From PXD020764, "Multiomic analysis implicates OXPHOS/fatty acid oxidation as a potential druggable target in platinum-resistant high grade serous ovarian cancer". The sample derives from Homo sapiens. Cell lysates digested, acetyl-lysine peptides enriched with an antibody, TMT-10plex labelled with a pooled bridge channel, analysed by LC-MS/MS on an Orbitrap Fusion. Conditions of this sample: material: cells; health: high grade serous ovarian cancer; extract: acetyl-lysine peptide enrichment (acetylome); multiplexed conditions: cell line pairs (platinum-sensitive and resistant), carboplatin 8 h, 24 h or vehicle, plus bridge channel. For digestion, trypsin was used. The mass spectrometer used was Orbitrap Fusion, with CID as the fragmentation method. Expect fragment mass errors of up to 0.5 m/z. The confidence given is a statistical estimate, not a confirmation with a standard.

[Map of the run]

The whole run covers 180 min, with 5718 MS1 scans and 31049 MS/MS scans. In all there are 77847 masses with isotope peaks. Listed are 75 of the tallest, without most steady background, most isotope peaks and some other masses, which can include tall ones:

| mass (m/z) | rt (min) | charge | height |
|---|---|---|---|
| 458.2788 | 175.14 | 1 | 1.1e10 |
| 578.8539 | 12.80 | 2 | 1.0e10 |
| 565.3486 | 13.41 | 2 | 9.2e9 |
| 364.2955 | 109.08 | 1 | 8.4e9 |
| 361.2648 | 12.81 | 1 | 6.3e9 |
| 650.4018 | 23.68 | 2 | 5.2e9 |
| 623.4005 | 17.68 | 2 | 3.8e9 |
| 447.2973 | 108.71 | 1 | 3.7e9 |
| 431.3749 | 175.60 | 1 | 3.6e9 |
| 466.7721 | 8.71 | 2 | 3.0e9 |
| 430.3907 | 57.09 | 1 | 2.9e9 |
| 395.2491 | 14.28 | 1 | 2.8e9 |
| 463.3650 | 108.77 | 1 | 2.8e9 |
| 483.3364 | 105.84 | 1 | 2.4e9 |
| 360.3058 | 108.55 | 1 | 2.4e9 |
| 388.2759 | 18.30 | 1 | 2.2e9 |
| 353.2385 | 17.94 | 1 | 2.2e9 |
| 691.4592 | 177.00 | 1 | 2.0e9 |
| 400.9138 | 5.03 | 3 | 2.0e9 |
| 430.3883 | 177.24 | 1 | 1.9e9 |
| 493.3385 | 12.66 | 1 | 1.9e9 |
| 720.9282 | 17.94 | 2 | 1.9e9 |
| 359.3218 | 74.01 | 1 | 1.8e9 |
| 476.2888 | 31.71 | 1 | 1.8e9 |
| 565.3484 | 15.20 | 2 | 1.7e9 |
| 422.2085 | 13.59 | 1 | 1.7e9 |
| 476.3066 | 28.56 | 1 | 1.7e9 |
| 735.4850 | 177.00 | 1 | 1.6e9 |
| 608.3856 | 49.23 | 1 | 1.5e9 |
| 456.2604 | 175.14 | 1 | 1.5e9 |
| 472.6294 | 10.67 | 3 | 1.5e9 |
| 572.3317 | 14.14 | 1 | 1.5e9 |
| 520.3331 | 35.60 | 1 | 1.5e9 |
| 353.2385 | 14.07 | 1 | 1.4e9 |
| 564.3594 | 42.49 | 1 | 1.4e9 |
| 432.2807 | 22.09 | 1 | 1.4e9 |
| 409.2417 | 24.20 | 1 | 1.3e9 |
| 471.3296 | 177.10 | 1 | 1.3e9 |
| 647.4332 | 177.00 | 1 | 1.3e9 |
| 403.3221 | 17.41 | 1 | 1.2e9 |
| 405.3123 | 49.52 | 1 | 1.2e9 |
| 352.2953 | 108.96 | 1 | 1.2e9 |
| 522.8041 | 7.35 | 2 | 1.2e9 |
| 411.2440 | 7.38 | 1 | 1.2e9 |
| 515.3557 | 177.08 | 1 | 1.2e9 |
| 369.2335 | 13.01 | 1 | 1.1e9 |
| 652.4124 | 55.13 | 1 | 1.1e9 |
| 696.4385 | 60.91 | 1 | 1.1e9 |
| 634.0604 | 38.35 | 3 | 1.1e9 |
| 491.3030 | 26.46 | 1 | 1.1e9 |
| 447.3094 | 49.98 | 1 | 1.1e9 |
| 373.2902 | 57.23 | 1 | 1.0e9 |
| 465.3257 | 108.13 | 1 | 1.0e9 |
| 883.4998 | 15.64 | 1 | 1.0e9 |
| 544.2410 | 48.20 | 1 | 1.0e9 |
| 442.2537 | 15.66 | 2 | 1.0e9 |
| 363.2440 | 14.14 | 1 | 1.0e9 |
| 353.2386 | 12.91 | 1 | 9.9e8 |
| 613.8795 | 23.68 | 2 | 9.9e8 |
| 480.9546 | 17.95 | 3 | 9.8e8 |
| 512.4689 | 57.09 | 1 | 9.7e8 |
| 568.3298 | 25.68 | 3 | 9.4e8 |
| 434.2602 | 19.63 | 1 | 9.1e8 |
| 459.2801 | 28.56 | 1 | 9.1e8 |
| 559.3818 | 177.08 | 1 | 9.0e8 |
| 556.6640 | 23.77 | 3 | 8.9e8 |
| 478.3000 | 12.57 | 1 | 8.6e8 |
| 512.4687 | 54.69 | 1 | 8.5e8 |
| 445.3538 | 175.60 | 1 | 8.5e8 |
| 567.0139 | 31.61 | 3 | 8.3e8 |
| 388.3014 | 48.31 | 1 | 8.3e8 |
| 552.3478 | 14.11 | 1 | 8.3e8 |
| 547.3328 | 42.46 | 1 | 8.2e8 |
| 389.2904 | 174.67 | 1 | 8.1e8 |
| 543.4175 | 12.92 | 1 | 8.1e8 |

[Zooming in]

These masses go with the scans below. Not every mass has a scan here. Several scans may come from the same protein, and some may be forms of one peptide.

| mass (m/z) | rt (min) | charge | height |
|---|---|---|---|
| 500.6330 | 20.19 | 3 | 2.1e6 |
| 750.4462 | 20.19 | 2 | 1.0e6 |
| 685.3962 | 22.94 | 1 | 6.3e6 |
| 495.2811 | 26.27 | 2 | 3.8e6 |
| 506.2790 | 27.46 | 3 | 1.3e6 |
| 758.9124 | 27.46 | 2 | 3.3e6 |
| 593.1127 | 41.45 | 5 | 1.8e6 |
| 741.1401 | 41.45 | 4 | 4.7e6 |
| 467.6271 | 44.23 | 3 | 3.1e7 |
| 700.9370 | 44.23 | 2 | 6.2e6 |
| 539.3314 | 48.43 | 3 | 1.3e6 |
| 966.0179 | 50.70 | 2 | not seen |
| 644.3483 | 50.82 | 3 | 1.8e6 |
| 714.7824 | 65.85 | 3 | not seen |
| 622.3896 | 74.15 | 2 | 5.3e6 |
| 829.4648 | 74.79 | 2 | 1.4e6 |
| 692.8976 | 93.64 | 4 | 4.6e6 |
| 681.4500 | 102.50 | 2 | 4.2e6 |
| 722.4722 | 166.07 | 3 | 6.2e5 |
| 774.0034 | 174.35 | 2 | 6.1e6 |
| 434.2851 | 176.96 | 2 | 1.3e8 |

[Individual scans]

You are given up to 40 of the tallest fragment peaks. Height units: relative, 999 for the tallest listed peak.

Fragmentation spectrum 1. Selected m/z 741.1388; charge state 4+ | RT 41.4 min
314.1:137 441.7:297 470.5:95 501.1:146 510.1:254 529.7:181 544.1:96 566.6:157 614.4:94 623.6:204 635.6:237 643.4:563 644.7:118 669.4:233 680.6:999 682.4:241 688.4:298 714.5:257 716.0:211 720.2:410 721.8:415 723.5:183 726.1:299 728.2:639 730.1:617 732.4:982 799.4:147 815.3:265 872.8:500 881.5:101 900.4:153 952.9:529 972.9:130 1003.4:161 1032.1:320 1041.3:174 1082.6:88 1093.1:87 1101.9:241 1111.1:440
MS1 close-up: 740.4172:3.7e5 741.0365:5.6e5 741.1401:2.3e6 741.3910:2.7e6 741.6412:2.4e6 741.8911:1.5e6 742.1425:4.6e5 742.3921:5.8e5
Peptide: (tmt)-ANNNVGTGTC(cam)DK(ac)VNNIHPAVHTK(tmt) (prob. 99%)
From: Lysine-specific demethylase 6A (KDM6A, O15550)
What each peak is: 510.1 y7++, 566.6 y8++, 614.4 y3, 623.6 y9++, 635.6 y14+++, 643.4 b4, 669.4 y15+++, 680.6 y10++, 714.5 a5, 721.8 y17+++, 730.1 y11++, 799.4 b6, 815.3 y12++, 872.8 y13++, 881.5 y6, 900.4 b7, 952.9 y14++, 972.9 b16++, 1003.4 y15++, 1041.3 b17++, 1111.1 y18++

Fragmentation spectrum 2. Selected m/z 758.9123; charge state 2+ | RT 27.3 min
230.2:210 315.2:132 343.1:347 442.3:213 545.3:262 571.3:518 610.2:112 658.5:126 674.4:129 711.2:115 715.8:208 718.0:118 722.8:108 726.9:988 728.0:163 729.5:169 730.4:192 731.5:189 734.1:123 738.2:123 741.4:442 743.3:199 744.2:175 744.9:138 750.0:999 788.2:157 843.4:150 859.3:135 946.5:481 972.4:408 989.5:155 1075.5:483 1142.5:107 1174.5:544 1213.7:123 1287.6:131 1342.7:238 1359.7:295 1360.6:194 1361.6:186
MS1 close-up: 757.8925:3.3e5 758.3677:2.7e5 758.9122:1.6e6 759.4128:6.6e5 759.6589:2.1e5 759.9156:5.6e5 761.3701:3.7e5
Peptide: (tmt)-LVESANEK(ac)AER (prob. 99%)
From: Histone-lysine N-methyltransferase 2D (KMT2D, O14686)
What each peak is: 315.2 a1, 343.1 b1, 442.3 b2, 545.3 y4, 571.3 b3, 658.5 b4, 674.4 y5, 729.5 b5, 750.0 parent-H2O++, 788.2 y6, 843.4 b6, 859.3 y7, 946.5 y8, 972.4 b7, 1075.5 y9, 1142.5 b8, 1174.5 y10, 1213.7 b9, 1342.7 b10

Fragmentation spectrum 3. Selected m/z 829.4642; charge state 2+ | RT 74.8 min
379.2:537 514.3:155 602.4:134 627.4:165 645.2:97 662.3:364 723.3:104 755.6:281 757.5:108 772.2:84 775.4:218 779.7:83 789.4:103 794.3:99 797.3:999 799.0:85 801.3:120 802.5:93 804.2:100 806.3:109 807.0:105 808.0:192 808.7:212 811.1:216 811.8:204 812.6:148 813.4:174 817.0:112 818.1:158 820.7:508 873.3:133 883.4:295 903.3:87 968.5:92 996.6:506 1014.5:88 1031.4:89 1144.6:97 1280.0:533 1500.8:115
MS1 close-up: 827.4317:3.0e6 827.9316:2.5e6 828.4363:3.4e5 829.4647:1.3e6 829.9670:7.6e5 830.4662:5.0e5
Peptide: (tmt)-NK(ac)LQQLPADFGR (prob. 99%)
From: Leucine-rich repeat-containing protein 59 (LRRC59, Q96AG4)
What each peak is: 379.2 y3, 514.3 b2, 627.4 b3, 645.2 y6-NH3, 662.3 y6, 755.6 b4, 775.4 y7, 820.7 parent-H2O++, 883.4 b5, 903.3 y8, 996.6 b6, 1014.5 y9-NH3, 1144.6 y10

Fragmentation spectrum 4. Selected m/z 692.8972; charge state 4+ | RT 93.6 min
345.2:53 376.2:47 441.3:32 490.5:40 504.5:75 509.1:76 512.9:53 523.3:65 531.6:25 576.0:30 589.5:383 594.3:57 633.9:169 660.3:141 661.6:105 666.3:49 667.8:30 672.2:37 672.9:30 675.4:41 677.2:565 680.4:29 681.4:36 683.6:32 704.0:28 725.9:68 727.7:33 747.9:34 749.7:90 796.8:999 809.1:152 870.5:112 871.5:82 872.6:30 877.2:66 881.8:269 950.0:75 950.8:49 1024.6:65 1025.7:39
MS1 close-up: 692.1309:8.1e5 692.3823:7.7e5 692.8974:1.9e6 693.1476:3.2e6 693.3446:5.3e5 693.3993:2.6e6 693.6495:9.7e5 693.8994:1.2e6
Peptide: (tmt)-DPFAPLHK(ac)PPRPQPPEVAFK(tmt) (prob. 99%)
From: Histone-lysine N-methyltransferase 2D (KMT2D, O14686)
What each peak is: 345.2 b1, 376.2 y1, 523.3 y2, 589.5 b8++, 594.3 y3, 633.9 y14+++, 660.3 b4, 675.4 y4-H2O, 747.9 y11++, 749.7 b18+++, 796.8 y12++, 809.1 y19+++, 870.5 b6, 877.2 b13++, 881.8 y13++, 950.0 y14++

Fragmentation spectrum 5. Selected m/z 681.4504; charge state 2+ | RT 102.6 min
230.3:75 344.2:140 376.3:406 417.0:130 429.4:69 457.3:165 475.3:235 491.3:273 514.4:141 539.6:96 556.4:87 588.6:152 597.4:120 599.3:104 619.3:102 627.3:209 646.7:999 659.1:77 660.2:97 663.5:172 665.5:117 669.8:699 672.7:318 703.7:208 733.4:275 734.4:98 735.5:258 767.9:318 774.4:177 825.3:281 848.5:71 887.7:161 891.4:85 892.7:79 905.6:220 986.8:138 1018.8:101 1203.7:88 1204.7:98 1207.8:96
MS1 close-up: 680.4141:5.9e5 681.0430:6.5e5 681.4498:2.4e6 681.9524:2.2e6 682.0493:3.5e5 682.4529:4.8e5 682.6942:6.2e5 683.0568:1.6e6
Peptide: (tmt)-NLGLFIVK(tmt) (prob. 99%)
From: CCA tRNA nucleotidyltransferase 1, mitochondrial (TRNT1, Q96Q11)
What each peak is: 344.2 b1, 376.3 y1, 429.4 a2, 457.3 b2, 475.3 y2, 514.4 b3, 588.6 y3, 627.3 b4, 672.7 parent-H2O++, 735.5 y4, 774.4 b5, 848.5 y5, 905.6 y6, 986.8 b7, 1018.8 y7

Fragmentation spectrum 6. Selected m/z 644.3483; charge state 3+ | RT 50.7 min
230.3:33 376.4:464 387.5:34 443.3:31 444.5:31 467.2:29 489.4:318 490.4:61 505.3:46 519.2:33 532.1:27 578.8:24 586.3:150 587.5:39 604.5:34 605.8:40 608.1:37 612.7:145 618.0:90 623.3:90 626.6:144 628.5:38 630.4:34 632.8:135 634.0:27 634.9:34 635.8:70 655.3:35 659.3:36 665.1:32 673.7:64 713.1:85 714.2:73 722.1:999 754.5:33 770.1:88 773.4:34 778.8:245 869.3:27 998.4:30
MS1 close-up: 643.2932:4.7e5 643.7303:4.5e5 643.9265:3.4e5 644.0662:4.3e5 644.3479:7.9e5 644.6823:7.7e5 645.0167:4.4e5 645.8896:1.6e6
Peptide: (tmt)-DQLPADEC(cam)NK(ac)LK(tmt) (prob. 99%)
From: Stress-70 protein, mitochondrial (HSPA9, P38646)
What each peak is: 376.4 y1, 489.4 y2, 490.4 y2 isotope, 532.1 y6++, 586.3 b3, 587.5 b3 isotope, 713.1 b10-H2O++, 722.1 b10++, 754.5 b5, 773.4 y4, 778.8 b11++, 869.3 b6, 998.4 b7

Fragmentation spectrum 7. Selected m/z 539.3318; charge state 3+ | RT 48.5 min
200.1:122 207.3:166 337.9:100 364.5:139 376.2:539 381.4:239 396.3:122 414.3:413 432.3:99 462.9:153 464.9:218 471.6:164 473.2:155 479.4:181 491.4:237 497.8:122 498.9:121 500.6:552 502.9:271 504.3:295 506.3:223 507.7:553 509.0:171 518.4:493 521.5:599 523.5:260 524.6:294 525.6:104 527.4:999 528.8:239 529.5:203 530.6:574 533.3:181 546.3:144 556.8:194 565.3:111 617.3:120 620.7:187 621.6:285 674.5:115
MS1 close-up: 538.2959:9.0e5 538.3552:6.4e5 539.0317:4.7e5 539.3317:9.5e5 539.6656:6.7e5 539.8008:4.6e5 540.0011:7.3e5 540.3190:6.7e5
Peptide: (tmt)-SPSLLQSGAK(ac)K(tmt) (prob. 99%)
From: Myb-binding protein 1A (MYBBP1A, Q9BQG0)
What each peak is: 337.9 y4++, 364.5 b5++, 376.2 y1, 381.4 y5++, 396.3 b2-H2O, 414.3 b2, 500.6 b8++, 546.3 y2, 617.3 y3, 674.5 y4

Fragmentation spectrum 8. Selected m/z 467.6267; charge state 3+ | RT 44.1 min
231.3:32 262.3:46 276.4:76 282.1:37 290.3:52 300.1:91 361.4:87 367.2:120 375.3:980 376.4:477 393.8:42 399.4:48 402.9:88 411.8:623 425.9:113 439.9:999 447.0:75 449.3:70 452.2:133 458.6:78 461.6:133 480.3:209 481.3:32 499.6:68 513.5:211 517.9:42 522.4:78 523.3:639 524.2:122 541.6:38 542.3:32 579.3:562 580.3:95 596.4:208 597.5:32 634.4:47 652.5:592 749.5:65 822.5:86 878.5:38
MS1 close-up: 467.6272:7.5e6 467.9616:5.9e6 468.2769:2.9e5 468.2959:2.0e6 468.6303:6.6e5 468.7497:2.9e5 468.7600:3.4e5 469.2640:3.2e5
Peptide: (tmt)-HIVK(ac)EFK(tmt) (prob. 99%)
From: Stress-70 protein, mitochondrial (HSPA9, P38646)
What each peak is: 262.3 y2++, 290.3 b3++, 367.2 b1, 375.3 b4++, 402.9 y4-H2O++, 411.8 y4++, 439.9 b5++, 452.2 a2 or y5-H2O++, 480.3 b2, 481.3 b2 isotope, 513.5 b6++, 517.9 y6++, 523.3 y2, 524.2 y2 isotope, 579.3 b3, 580.3 b3 isotope, 634.4 y3-H2O, 652.5 y3, 749.5 b4, 822.5 y4, 878.5 b5

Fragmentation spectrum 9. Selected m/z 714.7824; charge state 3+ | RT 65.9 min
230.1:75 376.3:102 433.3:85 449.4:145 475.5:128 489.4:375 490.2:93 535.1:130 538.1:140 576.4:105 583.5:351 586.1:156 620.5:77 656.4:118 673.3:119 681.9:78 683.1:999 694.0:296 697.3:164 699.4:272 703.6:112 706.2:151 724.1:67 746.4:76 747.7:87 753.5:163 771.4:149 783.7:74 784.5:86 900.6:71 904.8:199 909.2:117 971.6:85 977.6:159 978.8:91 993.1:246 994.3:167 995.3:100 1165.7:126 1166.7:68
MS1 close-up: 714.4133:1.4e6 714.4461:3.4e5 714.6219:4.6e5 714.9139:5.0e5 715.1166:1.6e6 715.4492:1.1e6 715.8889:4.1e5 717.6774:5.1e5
Peptide: (tmt)-LNYK(tmt)PPPQK(ac)SLK(tmt) (prob. 99%)
From: Rho GDP-dissociation inhibitor 2 (ARHGDIB, P52566)
What each peak is: 376.3 y1, 489.4 y2, 490.2 y2 isotope, 535.1 y7++, 538.1 b5++, 576.4 y3, 583.5 y8++, 620.5 b3, 699.4 b8++, 746.4 y4, 900.6 y11++, 971.6 y6, 977.6 b4, 978.8 b4 isotope, 1165.7 y8, 1166.7 y8 isotope

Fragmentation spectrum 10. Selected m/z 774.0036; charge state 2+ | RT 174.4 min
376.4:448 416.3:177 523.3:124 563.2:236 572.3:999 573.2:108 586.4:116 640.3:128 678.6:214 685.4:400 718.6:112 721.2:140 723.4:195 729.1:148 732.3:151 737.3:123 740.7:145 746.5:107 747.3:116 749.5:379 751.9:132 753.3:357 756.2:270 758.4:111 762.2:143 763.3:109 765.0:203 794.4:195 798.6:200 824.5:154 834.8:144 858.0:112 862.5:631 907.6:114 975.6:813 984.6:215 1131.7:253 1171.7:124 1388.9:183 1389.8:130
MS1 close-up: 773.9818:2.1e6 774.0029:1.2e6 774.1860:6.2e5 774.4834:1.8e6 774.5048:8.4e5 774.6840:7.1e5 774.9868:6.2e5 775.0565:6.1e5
Peptide: (tmt)-PVTLLASLFK(tmt) (prob. 99%)
From: CCA tRNA nucleotidyltransferase 1, mitochondrial (TRNT1, Q96Q11)
What each peak is: 376.4 y1, 523.3 y2, 640.3 b4, 723.4 y4, 753.3 b5, 765.0 parent-H2O++, 794.4 y5, 824.5 b6, 907.6 y6, 1171.7 b9

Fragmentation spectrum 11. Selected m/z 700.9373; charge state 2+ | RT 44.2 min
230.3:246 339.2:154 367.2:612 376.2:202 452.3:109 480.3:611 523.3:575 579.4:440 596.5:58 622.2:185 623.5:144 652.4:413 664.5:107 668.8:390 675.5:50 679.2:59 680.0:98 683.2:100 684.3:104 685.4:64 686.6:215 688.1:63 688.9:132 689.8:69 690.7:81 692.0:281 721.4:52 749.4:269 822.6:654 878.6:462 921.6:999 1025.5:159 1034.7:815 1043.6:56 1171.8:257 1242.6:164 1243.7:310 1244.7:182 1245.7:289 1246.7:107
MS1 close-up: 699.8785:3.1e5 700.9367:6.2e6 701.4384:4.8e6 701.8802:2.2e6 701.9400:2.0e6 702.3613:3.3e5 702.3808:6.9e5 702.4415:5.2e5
The same neutral mass as scan 8, in a different charge state and at about the same time. Recurring here: scan 8's b1, b2, b3, b4, b5, y2, y3 and y4.
Peptide: (tmt)-HIVK(ac)EFK(tmt) (prob. 99%)
From: Stress-70 protein, mitochondrial (HSPA9, P38646)
What each peak is: 339.2 a1, 367.2 b1, 376.2 y1, 452.3 a2, 480.3 b2, 523.3 y2, 579.4 b3, 652.4 y3, 692.0 parent-H2O++, 721.4 a4, 749.4 b4, 822.6 y4, 878.6 b5, 921.6 y5, 1025.5 b6, 1034.7 y6

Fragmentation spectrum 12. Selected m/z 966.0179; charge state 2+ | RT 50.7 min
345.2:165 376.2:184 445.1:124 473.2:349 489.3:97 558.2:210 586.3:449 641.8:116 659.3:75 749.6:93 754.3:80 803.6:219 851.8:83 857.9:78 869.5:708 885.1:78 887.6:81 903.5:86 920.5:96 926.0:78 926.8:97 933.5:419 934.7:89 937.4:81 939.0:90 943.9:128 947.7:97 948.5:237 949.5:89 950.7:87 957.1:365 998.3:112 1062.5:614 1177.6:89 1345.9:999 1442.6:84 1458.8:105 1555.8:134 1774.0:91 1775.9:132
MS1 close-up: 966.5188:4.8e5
Same neutral mass as scan 6, at another charge and at about the same time. Recurring here: scan 6's b3, b5, b6, y1 and y2.
Peptide: (tmt)-DQLPADEC(cam)NK(ac)LK(tmt) (prob. 99%)
From: Stress-70 protein, mitochondrial (HSPA9, P38646)
What each peak is: 345.2 b1, 376.2 y1, 445.1 a2, 473.2 b2, 489.3 y2, 558.2 a3, 586.3 b3, 659.3 y3, 754.3 b5, 869.5 b6, 933.5 y5, 934.7 y5 isotope, 957.1 parent-H2O++, 1062.5 y6, 1177.6 y7, 1345.9 y9, 1442.6 b10, 1458.8 y10, 1555.8 b11

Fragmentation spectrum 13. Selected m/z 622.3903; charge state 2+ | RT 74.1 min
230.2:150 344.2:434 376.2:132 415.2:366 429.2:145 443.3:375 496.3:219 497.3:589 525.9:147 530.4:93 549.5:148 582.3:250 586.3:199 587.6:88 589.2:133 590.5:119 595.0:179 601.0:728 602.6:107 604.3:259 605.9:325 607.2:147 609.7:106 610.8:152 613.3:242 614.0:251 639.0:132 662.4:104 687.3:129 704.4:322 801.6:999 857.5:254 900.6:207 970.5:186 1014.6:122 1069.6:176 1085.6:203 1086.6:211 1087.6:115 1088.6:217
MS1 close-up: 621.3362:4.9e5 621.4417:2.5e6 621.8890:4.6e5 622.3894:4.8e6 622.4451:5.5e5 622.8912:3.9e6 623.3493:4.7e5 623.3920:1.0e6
Peptide: (tmt)-NVPFK(ac)IVR (prob. 99%)
From: Stress-70 protein, mitochondrial (HSPA9, P38646)
What each peak is: 344.2 b1, 415.2 a2, 429.2 b5++, 443.3 b2, 613.3 parent-H2O++, 687.3 b4, 704.4 y5, 801.6 y6, 857.5 b5, 900.6 y7, 970.5 b6, 1069.6 b7

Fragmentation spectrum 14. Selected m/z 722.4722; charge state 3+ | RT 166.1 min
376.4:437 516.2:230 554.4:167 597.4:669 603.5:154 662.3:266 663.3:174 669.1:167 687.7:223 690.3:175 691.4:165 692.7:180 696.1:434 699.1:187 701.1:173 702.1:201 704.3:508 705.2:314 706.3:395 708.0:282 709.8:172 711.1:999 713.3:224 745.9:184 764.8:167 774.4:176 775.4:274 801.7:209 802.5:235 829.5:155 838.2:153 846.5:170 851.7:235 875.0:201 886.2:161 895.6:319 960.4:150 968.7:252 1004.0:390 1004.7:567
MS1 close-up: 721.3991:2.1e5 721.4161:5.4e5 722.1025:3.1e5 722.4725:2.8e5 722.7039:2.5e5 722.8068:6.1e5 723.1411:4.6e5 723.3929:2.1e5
Peptide: (tmt)-AYVVLGQFLVLK(tmt)K(tmt) (prob. 99%)
From: Barrier-to-autointegration factor (BANF1, O75531)
What each peak is: 376.4 y1, 554.4 b8++, 603.5 y6++, 662.3 b4, 696.1 y8++, 708.0 b11-H2O++, 775.4 b5, 829.5 y3-NH3, 846.5 y3, 851.7 y11++, 895.6 b12++, 960.4 b7

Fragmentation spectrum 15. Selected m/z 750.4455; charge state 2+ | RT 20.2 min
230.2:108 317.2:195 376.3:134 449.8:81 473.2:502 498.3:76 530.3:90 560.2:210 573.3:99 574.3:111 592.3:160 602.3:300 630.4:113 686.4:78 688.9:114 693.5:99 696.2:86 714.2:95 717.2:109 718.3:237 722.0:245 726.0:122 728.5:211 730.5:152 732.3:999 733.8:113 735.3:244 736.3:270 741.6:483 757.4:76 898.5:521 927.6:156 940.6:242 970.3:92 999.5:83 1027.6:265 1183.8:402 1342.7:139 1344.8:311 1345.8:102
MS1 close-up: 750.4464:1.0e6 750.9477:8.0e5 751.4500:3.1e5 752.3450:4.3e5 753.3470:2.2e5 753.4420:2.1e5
Peptide: (tmt)-SPSTPAK(ac)SPK(tmt) (prob. 99%)
From: Myb-binding protein 1A (MYBBP1A, Q9BQG0)
What each peak is: 317.2 b1, 376.3 y1, 449.8 y6++, 473.2 a3 or y2, 574.3 a4, 592.3 y9++, 602.3 b4, 730.5 y4, 741.6 parent-H2O++, 898.5 y6, 940.6 b7, 999.5 y7 or a8, 1027.6 b8, 1183.8 y9

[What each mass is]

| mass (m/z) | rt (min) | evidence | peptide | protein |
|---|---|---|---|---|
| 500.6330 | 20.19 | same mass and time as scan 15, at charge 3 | (tmt)-SPSTPAK(ac)SPK(tmt) | MYBBP1A |
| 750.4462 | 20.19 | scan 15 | (tmt)-SPSTPAK(ac)SPK(tmt) | MYBBP1A |
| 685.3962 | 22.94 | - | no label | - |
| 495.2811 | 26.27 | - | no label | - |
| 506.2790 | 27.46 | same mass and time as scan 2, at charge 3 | (tmt)-LVESANEK(ac)AER | KMT2D |
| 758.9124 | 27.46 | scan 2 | (tmt)-LVESANEK(ac)AER | KMT2D |
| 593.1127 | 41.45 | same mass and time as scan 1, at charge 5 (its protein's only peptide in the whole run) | (tmt)-ANNNVGTGTC(cam)DK(ac)VNNIHPAVHTK(tmt) | KDM6A (rests on one peptide) |
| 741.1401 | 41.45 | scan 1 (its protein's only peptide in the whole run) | (tmt)-ANNNVGTGTC(cam)DK(ac)VNNIHPAVHTK(tmt) | KDM6A (rests on one peptide) |
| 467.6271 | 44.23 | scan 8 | (tmt)-HIVK(ac)EFK(tmt) | HSPA9 |
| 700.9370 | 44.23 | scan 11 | (tmt)-HIVK(ac)EFK(tmt) | HSPA9 |
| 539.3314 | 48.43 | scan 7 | (tmt)-SPSLLQSGAK(ac)K(tmt) | MYBBP1A |
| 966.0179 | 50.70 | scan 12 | (tmt)-DQLPADEC(cam)NK(ac)LK(tmt) | HSPA9 |
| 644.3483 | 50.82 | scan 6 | (tmt)-DQLPADEC(cam)NK(ac)LK(tmt) | HSPA9 |
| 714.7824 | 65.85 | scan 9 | (tmt)-LNYK(tmt)PPPQK(ac)SLK(tmt) | ARHGDIB |
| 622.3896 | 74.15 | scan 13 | (tmt)-NVPFK(ac)IVR | HSPA9 |
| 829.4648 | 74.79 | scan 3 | (tmt)-NK(ac)LQQLPADFGR | LRRC59 |
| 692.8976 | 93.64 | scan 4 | (tmt)-DPFAPLHK(ac)PPRPQPPEVAFK(tmt) | KMT2D |
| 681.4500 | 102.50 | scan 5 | (tmt)-NLGLFIVK(tmt) | TRNT1 |
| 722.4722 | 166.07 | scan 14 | (tmt)-AYVVLGQFLVLK(tmt)K(tmt) | BANF1 |
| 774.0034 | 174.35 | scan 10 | (tmt)-PVTLLASLFK(tmt) | TRNT1 |
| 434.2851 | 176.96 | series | probably a PEG-type polymer or detergent, in a series with steps of C2H4O | - |

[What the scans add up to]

- Scans 2 and 4: 2 peptides of Histone-lysine N-methyltransferase 2D (KMT2D, O14686). These scans cover residues 2461-2480 and 3072-3082 of its 5537 residues.
- Scans 5 and 10: 2 peptides of CCA tRNA nucleotidyltransferase 1, mitochondrial (TRNT1, Q96Q11). These scans cover residues 292-301 and 321-328 of its 434 residues.
- Scans 6, 8, 11, 12 and 13: 3 peptides of Stress-70 protein, mitochondrial (HSPA9, P38646). These scans cover residues 139-146, 285-291 and 601-612 of its 679 residues.
- Scans 7 and 15: 2 peptides of Myb-binding protein 1A (MYBBP1A, Q9BQG0). These scans cover residues 1241-1250 and 1308-1318 of its 1328 residues.